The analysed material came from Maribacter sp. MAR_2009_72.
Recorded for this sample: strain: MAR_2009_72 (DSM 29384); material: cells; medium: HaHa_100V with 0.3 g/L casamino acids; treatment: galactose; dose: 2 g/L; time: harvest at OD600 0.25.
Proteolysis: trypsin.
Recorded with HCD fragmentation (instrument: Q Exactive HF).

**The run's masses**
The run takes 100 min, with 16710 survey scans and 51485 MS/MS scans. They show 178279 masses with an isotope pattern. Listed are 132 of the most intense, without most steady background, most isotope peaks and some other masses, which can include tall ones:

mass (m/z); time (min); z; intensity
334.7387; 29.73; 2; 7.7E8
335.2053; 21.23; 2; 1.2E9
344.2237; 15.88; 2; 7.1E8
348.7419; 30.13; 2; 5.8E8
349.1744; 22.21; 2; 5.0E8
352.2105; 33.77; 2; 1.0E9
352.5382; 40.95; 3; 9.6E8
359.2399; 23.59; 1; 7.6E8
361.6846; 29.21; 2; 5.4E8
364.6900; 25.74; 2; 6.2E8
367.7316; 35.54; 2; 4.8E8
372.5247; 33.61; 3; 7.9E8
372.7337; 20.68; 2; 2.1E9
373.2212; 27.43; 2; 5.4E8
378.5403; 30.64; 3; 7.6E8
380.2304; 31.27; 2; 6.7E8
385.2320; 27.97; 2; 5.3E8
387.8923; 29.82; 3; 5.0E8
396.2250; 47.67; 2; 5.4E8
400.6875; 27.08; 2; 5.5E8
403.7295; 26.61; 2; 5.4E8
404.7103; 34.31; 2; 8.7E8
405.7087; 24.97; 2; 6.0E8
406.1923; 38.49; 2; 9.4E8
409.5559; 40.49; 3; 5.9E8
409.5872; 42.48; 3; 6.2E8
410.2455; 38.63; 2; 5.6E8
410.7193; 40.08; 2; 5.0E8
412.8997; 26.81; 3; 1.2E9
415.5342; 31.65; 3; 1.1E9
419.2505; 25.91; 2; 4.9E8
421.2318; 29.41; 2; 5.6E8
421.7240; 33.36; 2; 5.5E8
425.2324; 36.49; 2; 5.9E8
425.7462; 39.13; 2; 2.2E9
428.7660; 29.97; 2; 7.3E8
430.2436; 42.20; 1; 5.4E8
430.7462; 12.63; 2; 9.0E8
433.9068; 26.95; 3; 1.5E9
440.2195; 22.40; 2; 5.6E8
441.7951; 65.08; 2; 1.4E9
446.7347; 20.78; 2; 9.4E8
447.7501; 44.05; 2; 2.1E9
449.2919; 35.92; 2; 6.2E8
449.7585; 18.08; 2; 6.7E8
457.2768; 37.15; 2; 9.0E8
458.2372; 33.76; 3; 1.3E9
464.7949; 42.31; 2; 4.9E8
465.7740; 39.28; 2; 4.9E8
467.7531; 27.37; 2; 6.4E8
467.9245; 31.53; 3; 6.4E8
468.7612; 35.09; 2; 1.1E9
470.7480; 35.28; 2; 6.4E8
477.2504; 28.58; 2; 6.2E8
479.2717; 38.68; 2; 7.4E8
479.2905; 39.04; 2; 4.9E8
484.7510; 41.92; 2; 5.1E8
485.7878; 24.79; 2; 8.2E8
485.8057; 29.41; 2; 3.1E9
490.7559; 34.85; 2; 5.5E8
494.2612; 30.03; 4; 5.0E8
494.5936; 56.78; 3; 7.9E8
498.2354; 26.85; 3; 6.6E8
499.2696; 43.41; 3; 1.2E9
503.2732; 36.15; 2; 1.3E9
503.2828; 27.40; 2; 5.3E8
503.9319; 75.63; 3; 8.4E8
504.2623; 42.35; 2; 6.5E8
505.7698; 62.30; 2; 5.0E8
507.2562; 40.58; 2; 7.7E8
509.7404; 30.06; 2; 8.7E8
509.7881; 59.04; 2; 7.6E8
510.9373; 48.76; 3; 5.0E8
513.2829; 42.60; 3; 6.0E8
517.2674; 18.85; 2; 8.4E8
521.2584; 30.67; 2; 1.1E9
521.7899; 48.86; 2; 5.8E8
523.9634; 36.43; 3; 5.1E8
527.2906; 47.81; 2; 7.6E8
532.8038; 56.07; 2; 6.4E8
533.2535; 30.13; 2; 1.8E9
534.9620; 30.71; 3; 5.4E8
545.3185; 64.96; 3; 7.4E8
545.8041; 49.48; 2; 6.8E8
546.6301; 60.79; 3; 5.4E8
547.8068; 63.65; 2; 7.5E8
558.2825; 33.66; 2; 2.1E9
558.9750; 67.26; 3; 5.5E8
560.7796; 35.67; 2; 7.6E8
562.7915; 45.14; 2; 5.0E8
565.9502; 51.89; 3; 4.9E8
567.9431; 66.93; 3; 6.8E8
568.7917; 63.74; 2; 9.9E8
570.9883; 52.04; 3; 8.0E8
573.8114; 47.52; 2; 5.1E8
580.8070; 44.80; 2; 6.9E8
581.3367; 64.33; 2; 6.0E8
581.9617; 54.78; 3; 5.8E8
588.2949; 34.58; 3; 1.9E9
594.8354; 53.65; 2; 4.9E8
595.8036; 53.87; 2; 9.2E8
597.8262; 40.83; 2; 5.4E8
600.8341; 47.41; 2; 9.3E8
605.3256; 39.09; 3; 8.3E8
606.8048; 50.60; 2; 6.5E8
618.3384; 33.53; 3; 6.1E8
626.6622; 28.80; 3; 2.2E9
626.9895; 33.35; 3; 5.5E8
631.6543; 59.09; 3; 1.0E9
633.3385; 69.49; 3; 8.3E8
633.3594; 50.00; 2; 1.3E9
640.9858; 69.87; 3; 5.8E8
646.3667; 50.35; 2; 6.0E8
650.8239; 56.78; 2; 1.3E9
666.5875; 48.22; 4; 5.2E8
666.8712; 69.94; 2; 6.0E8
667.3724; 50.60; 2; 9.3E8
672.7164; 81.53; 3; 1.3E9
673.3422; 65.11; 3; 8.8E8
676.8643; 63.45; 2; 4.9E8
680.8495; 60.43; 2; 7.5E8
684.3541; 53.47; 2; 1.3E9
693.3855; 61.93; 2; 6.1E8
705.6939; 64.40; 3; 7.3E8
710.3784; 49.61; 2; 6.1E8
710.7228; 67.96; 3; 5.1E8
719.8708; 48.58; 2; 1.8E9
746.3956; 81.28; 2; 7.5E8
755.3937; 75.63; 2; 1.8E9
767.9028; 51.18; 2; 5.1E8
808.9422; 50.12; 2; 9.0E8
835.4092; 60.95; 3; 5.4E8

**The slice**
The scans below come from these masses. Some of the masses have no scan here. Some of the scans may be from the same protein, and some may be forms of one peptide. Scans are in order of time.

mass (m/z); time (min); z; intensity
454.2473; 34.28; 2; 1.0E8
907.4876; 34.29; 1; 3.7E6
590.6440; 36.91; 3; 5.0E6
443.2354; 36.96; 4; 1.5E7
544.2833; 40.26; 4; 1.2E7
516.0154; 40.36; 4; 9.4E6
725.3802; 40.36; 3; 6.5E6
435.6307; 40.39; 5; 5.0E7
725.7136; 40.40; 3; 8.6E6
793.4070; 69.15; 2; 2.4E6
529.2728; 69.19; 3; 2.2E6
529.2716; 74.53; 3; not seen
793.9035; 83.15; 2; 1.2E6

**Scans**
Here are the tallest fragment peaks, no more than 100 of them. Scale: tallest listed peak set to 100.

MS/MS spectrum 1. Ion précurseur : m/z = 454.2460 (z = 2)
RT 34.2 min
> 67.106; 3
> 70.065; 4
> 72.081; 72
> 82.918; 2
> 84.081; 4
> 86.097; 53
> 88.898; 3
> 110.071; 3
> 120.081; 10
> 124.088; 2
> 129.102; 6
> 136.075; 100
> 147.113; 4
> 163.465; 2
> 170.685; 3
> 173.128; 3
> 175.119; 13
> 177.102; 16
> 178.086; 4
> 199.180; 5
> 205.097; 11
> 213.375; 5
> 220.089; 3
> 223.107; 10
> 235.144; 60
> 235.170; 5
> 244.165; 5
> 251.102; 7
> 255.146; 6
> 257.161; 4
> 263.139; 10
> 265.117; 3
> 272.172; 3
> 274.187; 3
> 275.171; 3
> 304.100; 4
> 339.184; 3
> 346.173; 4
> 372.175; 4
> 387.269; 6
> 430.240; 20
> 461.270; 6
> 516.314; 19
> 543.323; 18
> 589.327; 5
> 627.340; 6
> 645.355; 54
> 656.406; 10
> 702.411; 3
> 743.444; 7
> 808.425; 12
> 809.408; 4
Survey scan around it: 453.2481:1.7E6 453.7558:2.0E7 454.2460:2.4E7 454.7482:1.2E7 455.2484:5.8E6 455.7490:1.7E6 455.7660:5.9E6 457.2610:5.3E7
Best match: VYEELVR
Reliability: firm, 99%
Fragment ions: immonium V (72.081), immonium L/I (86.097), immonium Y (136.075), y1 (175.119), a2 (235.144), y2-NH3 (257.161), b2 (263.139), y2 (274.187), int. EEL (372.175), y3 (387.269), y4 (516.314), y5-H2O (627.340), y5 (645.355), y6 (808.425)

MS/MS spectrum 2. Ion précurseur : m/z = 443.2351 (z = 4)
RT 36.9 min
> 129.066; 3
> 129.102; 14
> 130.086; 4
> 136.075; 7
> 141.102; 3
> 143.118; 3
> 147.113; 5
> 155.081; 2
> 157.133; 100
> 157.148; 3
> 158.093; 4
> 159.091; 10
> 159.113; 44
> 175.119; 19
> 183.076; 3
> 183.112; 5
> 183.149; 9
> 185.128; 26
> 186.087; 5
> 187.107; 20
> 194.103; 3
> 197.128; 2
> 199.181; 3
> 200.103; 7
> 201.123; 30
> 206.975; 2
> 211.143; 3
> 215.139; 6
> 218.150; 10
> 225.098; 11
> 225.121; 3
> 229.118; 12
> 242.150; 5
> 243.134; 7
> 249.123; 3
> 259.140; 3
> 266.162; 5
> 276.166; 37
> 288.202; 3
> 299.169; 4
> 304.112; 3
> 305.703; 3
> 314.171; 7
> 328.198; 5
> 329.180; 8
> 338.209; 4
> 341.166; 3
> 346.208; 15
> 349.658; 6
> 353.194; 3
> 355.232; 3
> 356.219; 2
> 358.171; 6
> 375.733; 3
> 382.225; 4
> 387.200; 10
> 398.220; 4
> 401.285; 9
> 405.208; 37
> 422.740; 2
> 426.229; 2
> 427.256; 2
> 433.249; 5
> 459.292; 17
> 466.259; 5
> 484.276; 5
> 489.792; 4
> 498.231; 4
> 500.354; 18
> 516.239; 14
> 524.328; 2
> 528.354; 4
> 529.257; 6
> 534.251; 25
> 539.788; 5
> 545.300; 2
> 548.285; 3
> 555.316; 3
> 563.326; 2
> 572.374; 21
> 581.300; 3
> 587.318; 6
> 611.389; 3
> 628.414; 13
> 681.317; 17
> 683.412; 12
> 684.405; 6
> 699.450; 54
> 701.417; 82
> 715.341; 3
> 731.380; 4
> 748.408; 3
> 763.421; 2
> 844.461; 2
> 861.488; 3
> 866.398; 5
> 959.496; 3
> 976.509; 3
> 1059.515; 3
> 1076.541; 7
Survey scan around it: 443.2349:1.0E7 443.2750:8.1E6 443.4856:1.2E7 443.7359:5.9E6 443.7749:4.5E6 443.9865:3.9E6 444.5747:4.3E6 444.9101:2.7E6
Best match: IDISHKPIGQFEETR
Reliability: firm, 99%
Fragment ions: y1-NH3 (158.093), y1 (175.119), y3-H2O^2 (194.103), a2 (201.123), b2 (229.118), y2-NH3 (259.140), y2 (276.166), int. IGQ (299.169), y5^2 (341.166), int. SHK (353.194), y3-H2O (387.200), y3 (405.208), y4-H2O (516.239), y4 (534.251), b10^2 (545.300), b5-H2O (548.285), y5 (681.317), y7 (866.398), y9-NH3 (1059.515), y9 (1076.541)
Further peaks fit a co-eluting peptide: SVAQVILR, charge 2, m/z 443.28; its peaks: b2 (187.107), y2 (288.202), y3 (401.285), y4 (500.354), y5 (628.414), y6 (699.450)

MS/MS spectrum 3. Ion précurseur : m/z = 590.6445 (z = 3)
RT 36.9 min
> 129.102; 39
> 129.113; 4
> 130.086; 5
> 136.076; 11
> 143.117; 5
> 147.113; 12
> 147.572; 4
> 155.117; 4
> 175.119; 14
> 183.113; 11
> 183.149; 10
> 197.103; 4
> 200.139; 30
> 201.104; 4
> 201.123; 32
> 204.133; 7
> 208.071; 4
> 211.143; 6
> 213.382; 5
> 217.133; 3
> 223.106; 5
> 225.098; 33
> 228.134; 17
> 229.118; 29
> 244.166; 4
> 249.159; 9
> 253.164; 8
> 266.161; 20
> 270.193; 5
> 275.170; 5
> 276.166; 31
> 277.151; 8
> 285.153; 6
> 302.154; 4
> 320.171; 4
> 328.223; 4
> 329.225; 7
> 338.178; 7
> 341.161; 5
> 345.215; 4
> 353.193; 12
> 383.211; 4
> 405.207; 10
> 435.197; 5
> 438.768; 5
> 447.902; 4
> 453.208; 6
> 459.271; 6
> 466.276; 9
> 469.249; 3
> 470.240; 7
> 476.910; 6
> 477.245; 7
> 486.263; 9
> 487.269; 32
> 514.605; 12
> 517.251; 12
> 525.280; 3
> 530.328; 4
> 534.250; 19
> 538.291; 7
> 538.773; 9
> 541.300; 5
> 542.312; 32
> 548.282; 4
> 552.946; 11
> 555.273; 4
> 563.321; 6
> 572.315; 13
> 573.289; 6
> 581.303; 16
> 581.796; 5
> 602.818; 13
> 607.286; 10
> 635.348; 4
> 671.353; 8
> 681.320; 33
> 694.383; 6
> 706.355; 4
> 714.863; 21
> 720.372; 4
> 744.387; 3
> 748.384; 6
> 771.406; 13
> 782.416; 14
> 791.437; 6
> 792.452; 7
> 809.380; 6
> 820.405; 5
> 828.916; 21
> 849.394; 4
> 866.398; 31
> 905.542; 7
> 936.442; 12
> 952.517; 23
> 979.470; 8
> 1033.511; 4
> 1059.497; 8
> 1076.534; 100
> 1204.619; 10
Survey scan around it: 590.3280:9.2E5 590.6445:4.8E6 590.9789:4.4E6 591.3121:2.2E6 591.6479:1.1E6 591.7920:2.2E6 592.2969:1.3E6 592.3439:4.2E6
The same neutral mass as scan 2, in a different charge state and at about the same time. Shared peaks include scan 2's y1, y2, y3, y4, y5, y5^2, y7 and y9.
Best match: IDISHKPIGQFEETR
Reliability: firm, 99%
Fragment ions: immonium R (129.113), y1 (175.119), a2 (201.123), b2 (229.118), y2 (276.166), y5^2 (341.161), int. SHK (353.193), y3 (405.207), int. DISH (453.208), int. ISHK (466.276), y12^3 (476.910), y12^3 13C (477.245), y13^3 (514.605), y4 (534.250), y9^2 (538.773), b5-H2O (548.282), y14^3 (552.946), y10^2 (602.818), y11^2 (671.353), y5 (681.320), b6 (694.383), y12-NH3^2 (706.355), y12^2 (714.863), y13^2 (771.406), b7 (791.437), y6 (809.380), y14-NH3^2 (820.405), y14^2 (828.916), y7 (866.398), y8 (979.470), y9-NH3 (1059.497), y9 (1076.534), y10 (1204.619)

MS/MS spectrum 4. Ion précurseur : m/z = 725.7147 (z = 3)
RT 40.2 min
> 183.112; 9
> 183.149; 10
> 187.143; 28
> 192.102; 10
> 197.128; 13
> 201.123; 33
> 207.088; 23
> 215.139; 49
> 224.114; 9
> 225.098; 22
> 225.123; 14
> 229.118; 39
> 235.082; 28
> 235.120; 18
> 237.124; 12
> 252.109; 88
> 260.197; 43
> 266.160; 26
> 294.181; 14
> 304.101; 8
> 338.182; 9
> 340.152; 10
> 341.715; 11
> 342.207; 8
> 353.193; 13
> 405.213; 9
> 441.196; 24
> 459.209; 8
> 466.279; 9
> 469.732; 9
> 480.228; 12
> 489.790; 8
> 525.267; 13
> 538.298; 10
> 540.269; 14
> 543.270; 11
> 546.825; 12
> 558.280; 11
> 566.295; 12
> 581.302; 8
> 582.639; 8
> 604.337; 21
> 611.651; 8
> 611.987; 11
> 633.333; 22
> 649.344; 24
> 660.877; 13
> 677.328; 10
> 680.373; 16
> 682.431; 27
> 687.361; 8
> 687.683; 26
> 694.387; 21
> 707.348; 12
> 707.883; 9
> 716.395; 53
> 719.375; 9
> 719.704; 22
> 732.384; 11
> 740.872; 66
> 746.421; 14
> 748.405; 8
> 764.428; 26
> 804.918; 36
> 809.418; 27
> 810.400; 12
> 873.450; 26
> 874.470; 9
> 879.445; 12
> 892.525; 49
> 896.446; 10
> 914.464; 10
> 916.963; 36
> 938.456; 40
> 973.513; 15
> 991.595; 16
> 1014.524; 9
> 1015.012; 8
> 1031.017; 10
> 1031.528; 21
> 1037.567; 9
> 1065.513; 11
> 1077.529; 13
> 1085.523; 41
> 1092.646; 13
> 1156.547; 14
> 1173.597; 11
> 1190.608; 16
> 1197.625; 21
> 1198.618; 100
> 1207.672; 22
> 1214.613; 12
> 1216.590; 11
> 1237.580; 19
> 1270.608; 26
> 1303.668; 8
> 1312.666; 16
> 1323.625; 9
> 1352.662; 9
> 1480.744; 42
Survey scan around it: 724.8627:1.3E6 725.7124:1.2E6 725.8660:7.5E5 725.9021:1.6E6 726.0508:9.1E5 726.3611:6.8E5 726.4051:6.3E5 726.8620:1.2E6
Best match: IDISHKPIGQFEETRFEK with an M+1 precursor
Reliability: firm, 99%
Fragment ions: a2 (201.123), b2 (229.118), int. ISH (338.182), b3 (342.207), int. SHK (353.193), y6^2 (405.213), int. ISHK (466.279), y7^2 (469.732), a5 (538.298), y8^2 (543.270), b5 (566.295), y15^3 (611.651), y15^3 13C (611.987), y16^3 (649.344), y5 (680.373), y17^3 (687.683), b6 (694.387), p-H2O^3 (719.375), p-NH3^3 (719.704), y12^2 (740.872), y13^2 (804.918), y6 (809.418), y14^2 (873.450), y15^2 (916.963), y7 (938.456), y16^2 (973.513), b17^2 (1014.524), y17^2 (1031.017), y8 (1085.523), y10 (1270.608), y12 (1480.744)

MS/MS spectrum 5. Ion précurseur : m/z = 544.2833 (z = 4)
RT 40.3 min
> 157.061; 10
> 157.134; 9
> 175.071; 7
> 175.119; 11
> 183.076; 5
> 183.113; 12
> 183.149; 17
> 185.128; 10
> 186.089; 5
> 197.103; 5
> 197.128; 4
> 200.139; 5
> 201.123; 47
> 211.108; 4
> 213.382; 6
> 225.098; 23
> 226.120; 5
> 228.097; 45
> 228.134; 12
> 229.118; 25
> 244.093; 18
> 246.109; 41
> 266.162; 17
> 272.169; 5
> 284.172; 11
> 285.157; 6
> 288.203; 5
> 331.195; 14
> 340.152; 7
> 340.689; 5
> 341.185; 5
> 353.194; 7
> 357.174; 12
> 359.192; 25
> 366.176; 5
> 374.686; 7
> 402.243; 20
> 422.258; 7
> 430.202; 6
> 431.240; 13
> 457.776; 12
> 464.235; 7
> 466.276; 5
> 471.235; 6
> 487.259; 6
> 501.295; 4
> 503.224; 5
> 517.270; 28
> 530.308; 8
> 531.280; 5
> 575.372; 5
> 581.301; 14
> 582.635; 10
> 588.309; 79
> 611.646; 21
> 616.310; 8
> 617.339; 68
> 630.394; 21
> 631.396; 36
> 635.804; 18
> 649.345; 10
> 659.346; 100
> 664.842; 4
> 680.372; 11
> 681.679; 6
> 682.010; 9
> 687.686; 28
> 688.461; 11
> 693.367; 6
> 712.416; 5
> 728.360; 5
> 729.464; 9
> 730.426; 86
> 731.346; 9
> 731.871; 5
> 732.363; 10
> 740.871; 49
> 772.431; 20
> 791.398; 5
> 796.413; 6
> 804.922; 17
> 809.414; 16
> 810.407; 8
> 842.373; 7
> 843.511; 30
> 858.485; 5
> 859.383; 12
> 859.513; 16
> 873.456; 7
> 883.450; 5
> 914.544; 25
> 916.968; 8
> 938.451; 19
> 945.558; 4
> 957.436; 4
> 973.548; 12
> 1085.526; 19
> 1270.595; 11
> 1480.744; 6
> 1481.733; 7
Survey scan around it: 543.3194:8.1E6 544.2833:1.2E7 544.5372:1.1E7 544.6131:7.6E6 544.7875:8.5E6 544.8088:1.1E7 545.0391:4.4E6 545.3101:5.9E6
Relative to scan 3, this peptide measures about 404.19 Da heavier. Shared peaks include scan 3's b2. Moved by the same mass: that scan's y2 to 680.372 (y5 here), y3 to 809.414 (y6 here), y4 to 938.451 (y7 here), y5 to 1085.526 (y8 here), y7 to 1270.595 (y10 here).
Best match: IDISHKPIGQFEETRFEK
Reliability: good, 90%
Fragment ions: a2 (201.123), b2-H2O (211.108), b2 (229.118), y5^2 (340.689), int. SHK (353.194), int. ISHK (466.276), y16^4 (487.259), y14^3 (582.635), y15^3 (611.646), y10^2 (635.804), y16^3 (649.345), y5 (680.372), y17^3 (687.686), y12-H2O^2 (731.871), y12-NH3^2 (732.363), y12^2 (740.871), y6-H2O (791.398), y13-NH3^2 (796.413), y13^2 (804.922), y6 (809.414), y14^2 (873.456), y15^2 (916.968), y7 (938.451), y8 (1085.526), y10 (1270.595), y12 (1480.744)

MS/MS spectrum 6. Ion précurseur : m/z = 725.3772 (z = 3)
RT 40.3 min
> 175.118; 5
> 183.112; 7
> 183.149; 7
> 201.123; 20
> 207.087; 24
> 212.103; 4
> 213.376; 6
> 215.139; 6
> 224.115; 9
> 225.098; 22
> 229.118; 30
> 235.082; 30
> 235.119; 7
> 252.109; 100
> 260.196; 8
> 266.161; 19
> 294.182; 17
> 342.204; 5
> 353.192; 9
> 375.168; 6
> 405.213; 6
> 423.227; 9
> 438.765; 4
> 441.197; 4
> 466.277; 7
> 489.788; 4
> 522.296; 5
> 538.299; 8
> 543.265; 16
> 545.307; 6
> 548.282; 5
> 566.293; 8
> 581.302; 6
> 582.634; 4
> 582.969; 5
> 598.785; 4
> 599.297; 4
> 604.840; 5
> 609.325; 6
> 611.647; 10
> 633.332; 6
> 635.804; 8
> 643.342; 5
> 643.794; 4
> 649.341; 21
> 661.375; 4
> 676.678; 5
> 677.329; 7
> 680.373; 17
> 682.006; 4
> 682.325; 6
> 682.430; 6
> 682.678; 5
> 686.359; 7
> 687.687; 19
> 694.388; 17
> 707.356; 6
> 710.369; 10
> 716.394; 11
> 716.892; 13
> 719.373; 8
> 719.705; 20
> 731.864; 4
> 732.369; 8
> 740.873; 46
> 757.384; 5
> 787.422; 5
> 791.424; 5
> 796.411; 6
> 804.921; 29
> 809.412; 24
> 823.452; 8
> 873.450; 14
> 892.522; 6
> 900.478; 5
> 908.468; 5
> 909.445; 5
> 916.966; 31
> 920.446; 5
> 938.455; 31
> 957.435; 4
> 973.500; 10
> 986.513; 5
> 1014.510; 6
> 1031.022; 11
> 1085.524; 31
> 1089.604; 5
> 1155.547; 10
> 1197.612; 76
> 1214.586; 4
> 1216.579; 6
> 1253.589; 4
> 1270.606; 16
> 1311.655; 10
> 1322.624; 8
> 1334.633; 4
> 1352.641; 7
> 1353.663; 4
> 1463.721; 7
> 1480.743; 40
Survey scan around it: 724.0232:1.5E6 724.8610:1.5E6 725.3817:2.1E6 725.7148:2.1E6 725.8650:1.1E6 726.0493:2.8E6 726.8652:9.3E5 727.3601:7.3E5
Same neutral mass as scan 5, in a different charge state and at about the same time. The peaks in common include scan 5's y12, y12^2, y13^2, y14^2, y15^2, y15^3, y16^3 and y17^3.
Best match: IDISHKPIGQFEETRFEK
Reliability: firm, 99%
Fragment ions: a2 (201.123), int. SH-H2O (207.087), int. SH (225.098), b2 (229.118), int. HK (266.161), b3 (342.204), int. SHK (353.192), y6^2 (405.213), y3 (423.227), int. ISHK (466.277), a5 (538.299), y8^2 (543.265), b10^2 (545.307), b5-H2O (548.282), b5 (566.293), y9-NH3^2 (598.785), y15^3 (611.647), y10^2 (635.804), y16^3 (649.341), y5 (680.373), y17^3 (687.687), b6 (694.388), p-H2O^3 (719.373), p-NH3^3 (719.705), y12-H2O^2 (731.864), y12^2 (740.873), y13-NH3^2 (796.411), y13^2 (804.921), y6 (809.412), y14^2 (873.450), y15^2 (916.966), y7-H2O (920.446), y7 (938.455), y16^2 (973.500), b17^2 (1014.510), y17^2 (1031.022), y8 (1085.524), b10 (1089.604), y10 (1270.606), y12-NH3 (1463.721), y12 (1480.743)

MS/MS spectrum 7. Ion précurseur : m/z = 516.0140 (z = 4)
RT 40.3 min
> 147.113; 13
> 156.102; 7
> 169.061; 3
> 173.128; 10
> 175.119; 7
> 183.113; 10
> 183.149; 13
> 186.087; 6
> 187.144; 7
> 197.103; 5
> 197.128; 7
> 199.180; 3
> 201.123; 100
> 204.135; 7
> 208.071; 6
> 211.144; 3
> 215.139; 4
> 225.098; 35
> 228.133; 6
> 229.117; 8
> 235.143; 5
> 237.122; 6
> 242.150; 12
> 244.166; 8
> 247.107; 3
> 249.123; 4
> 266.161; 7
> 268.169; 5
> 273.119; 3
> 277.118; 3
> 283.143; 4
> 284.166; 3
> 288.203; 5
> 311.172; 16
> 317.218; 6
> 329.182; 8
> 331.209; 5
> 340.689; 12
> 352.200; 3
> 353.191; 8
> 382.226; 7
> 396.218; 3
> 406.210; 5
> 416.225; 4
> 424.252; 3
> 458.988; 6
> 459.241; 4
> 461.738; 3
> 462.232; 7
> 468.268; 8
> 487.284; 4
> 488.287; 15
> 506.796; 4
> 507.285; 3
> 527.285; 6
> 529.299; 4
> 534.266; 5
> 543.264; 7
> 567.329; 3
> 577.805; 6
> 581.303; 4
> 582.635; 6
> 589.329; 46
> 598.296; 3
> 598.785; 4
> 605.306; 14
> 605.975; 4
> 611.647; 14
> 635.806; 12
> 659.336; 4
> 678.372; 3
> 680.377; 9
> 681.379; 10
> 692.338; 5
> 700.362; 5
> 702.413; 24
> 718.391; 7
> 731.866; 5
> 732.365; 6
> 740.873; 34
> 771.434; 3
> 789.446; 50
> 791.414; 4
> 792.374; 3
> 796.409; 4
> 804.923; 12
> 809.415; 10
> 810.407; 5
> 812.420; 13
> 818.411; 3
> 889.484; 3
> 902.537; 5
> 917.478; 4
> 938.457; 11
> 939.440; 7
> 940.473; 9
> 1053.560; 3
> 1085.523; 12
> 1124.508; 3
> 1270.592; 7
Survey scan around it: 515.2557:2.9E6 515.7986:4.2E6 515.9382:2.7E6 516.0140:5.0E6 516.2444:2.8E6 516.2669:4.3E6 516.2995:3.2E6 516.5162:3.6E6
Compared with scan 5, the neutral mass is about 113.08 Da lighter. Shared peaks include that scan's y7, y8, y10, y10^2, y12^2, y13^2, y14^3 and y15^3. Shifted by that mass, divided by the ion's charge: that scan's y16^4 to 458.988 (y15^4 here).
Best match: DISHKPIGQFEETRFEK
Reliability: firm, 99%
Fragment ions: y1 (147.113), a2 (201.123), b2 (229.117), y5^2 (340.689), int. SHK (353.191), b7^2 (396.218), b8-NH3^2 (416.225), y15^4 (458.988), y15^4 13C (459.241), y8-H2O^2 (534.266), y8^2 (543.264), b5 (581.303), y14^3 (582.635), y9-H2O^2 (598.296), y9-NH3^2 (598.785), y15^3 (611.647), y10^2 (635.806), y5 (680.377), y12-H2O^2 (731.866), y12-NH3^2 (732.365), y12^2 (740.873), y13-NH3^2 (796.409), y13^2 (804.923), y6 (809.415), y7 (938.457), y8 (1085.523), y10 (1270.592)

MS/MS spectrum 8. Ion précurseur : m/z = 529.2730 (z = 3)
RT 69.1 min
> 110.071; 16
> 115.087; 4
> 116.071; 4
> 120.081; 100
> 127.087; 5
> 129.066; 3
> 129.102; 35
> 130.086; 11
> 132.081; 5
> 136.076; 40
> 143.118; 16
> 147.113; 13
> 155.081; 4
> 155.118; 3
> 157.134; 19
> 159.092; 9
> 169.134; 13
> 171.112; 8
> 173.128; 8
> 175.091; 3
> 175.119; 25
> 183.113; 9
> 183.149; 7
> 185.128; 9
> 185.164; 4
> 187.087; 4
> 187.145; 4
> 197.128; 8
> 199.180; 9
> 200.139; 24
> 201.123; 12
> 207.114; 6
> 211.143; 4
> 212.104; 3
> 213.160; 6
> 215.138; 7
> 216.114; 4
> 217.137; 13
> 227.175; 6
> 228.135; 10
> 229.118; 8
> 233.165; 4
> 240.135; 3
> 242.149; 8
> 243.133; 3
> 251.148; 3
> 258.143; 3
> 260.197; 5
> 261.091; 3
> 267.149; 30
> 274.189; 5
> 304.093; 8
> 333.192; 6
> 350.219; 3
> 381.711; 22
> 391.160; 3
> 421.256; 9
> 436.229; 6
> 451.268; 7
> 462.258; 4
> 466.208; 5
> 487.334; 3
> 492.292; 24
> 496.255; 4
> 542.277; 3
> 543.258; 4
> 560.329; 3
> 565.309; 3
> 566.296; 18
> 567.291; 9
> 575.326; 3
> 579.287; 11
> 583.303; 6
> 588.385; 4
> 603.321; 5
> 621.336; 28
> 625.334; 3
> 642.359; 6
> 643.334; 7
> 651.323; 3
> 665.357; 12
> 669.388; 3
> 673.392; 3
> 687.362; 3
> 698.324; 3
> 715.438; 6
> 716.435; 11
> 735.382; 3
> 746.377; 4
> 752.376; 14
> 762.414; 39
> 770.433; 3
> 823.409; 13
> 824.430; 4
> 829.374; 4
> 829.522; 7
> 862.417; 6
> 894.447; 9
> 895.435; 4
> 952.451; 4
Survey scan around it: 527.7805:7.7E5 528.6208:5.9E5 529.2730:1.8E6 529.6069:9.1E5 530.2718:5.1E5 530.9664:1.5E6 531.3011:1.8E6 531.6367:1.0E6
Best match: ALGLSSYAAMEAFVR
Reliability: firm, 99%
Fragment ions: immonium F (120.081), immonium Y (136.076), a2 (157.134), y1 (175.119), b2 (185.128), int. GLS-H2O (240.135), b3 (242.149), int. GLS (258.143), y2 (274.189), y3 (421.256), y4 (492.292), y5-H2O (603.321), y5 (621.336), y6 (752.376), y7 (823.409), y8 (894.447)

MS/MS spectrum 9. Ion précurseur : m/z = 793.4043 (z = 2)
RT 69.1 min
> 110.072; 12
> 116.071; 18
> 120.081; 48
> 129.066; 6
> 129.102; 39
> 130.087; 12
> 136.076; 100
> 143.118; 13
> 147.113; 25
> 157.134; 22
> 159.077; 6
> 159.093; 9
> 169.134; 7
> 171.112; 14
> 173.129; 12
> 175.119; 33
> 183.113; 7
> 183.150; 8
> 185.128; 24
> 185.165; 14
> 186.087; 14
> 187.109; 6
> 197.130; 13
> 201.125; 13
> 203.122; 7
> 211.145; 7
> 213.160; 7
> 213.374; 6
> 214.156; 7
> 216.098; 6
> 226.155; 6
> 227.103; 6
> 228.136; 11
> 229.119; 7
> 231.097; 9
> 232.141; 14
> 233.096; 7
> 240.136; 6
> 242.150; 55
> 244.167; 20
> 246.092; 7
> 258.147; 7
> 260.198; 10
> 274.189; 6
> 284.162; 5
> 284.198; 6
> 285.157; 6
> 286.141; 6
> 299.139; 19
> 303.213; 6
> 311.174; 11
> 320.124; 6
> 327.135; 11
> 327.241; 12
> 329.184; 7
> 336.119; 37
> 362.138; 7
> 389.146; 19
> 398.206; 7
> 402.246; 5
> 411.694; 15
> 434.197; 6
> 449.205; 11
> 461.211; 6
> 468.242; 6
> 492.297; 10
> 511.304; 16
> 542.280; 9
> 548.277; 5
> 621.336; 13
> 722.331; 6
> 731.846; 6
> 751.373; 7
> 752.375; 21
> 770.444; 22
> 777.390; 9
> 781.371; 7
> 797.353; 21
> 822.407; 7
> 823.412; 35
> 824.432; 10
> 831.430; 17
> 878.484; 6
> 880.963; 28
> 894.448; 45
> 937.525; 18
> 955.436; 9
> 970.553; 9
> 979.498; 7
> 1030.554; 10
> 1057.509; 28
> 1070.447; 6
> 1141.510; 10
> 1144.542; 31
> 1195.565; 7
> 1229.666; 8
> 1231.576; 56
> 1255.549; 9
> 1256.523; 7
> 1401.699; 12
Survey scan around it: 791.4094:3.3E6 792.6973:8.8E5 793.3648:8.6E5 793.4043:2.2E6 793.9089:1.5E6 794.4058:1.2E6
The same neutral mass as scan 8, at another charge and at about the same time. The peaks in common include scan 8's b3, y1, y2, y4, y5, y6, y7 and y8.
Best match: ALGLSSYAAMEAFVR
Reliability: firm, 99%
Fragment ions: immonium F (120.081), immonium Y (136.076), a2 (157.134), y1 (175.119), b2 (185.128), a3 (214.156), int. GLS-H2O (240.136), b3 (242.150), int. GLS (258.147), y2 (274.189), int. LGL (284.198), y4 (492.297), y5 (621.336), y6 (752.375), y7 (823.412), y8 (894.448), y9 (1057.509), y10 (1144.542), y11 (1231.576)

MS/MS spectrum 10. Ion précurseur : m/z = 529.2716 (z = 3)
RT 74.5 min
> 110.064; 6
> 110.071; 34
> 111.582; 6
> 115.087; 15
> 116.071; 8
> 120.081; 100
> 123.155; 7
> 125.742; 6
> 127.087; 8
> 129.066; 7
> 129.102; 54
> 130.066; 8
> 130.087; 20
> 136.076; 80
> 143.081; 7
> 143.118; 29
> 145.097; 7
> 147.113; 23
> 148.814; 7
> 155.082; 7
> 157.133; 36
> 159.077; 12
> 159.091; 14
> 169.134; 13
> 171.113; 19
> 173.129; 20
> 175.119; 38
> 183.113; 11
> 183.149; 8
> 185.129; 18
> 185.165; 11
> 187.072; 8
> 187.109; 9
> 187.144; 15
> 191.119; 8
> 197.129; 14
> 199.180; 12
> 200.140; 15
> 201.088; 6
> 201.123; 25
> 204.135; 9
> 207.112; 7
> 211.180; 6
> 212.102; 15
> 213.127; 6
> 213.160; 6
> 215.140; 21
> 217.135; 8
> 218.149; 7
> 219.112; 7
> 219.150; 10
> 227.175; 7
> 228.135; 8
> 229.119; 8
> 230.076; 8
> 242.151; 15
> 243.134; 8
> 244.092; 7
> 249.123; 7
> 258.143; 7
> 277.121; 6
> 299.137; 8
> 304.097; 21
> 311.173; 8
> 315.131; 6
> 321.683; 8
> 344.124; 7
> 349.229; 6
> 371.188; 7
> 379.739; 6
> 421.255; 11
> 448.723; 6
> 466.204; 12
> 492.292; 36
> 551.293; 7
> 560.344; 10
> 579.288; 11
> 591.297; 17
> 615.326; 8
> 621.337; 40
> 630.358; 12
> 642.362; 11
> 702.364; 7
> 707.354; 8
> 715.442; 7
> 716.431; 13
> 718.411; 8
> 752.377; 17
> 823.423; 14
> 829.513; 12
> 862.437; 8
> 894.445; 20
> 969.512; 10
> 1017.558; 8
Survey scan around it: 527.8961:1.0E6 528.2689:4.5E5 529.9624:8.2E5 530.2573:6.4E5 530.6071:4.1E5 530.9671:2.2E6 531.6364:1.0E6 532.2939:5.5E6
The same neutral mass as scan 9, at another charge, but 5 min later. The peaks in common include scan 9's b2, b3, y1, y4, y5, y6, y7 and y8.
Best match: ALGLSSYAAMEAFVR
Reliability: firm, 99%
Fragment ions: immonium F (120.081), immonium Y (136.076), a2 (157.133), y1 (175.119), b2 (185.129), b3 (242.151), y5^2 (311.173), y3 (421.255), y4 (492.292), y5 (621.337), y6 (752.377), y7 (823.423), y8 (894.445)

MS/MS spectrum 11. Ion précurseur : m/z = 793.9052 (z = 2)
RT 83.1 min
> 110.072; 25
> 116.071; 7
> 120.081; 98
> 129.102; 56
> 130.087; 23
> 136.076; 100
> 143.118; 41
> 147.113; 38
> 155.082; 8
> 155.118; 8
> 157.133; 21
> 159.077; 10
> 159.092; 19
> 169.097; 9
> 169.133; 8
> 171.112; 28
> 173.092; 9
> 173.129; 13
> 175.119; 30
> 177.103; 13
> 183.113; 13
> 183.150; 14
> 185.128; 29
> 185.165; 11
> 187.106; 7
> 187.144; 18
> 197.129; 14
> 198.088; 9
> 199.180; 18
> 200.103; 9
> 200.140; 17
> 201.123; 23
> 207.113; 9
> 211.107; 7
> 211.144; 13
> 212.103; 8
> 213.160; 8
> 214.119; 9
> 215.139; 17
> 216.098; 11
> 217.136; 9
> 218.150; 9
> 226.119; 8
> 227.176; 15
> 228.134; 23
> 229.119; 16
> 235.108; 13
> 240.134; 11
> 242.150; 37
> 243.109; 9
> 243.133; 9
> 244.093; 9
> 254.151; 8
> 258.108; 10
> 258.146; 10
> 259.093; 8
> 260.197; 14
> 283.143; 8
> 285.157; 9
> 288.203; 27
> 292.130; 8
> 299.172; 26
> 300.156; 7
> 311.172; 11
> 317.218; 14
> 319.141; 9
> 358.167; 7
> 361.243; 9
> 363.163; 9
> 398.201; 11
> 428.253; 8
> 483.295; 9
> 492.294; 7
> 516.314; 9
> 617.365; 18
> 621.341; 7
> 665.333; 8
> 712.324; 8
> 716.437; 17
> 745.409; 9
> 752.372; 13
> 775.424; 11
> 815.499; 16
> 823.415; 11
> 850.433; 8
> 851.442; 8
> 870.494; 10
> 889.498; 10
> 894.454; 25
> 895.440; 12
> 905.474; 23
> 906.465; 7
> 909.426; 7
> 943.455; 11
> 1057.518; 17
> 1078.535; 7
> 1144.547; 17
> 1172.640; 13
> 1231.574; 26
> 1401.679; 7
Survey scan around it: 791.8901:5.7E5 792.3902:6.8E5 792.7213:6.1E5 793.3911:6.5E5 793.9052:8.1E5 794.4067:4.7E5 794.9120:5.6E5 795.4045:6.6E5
Best match: ALGLSSYAAMEAFVR with an M+1 precursor
Reliability: firm, 99%
Fragment ions: immonium F (120.081), immonium Y (136.076), a2 (157.133), y1 (175.119), b2 (185.128), int. GLS-H2O (240.134), b3 (242.150), int. GLS (258.146), y4 (492.294), y5 (621.341), y6 (752.372), y7 (823.415), y8 (894.454), y9 (1057.518), y10 (1144.547), y11 (1231.574), y13 (1401.679)

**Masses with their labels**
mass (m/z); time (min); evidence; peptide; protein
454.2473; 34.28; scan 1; VYEELVR; Glucosamine-6-phosphate deaminase (A0A1H4Q855)
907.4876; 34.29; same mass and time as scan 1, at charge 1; VYEELVR; Glucosamine-6-phosphate deaminase (A0A1H4Q855)
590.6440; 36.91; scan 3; IDISHKPIGQFEETR; Glucosamine-6-phosphate deaminase (A0A1H4Q855)
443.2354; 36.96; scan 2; IDISHKPIGQFEETR; Glucosamine-6-phosphate deaminase (A0A1H4Q855)
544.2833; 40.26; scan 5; IDISHKPIGQFEETRFEK; Glucosamine-6-phosphate deaminase (A0A1H4Q855)
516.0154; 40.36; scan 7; DISHKPIGQFEETRFEK; Glucosamine-6-phosphate deaminase (A0A1H4Q855)
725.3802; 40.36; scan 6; IDISHKPIGQFEETRFEK; Glucosamine-6-phosphate deaminase (A0A1H4Q855)
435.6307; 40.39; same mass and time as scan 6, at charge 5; IDISHKPIGQFEETRFEK; Glucosamine-6-phosphate deaminase (A0A1H4Q855)
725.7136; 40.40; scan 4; IDISHKPIGQFEETRFEK with an M+1 precursor; Glucosamine-6-phosphate deaminase (A0A1H4Q855)
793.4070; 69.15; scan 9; ALGLSSYAAMEAFVR; a variant or close relative of Glucosamine-6-phosphate deaminase (A0A1H4Q855)
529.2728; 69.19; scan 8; ALGLSSYAAMEAFVR; a variant or close relative of Glucosamine-6-phosphate deaminase (A0A1H4Q855)
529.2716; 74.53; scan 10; ALGLSSYAAMEAFVR; a variant or close relative of Glucosamine-6-phosphate deaminase (A0A1H4Q855)
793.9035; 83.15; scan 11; ALGLSSYAAMEAFVR with an M+1 precursor; a variant or close relative of Glucosamine-6-phosphate deaminase (A0A1H4Q855)

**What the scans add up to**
- Scans 1, 2, 3, 4, 5, 6, 7, 8, 9, 10 and 11: 5 peptides of Glucosamine-6-phosphate deaminase (SAMN05192540_2504, A0A1H4Q855, Maribacter dokdonensis) or of its close relatives.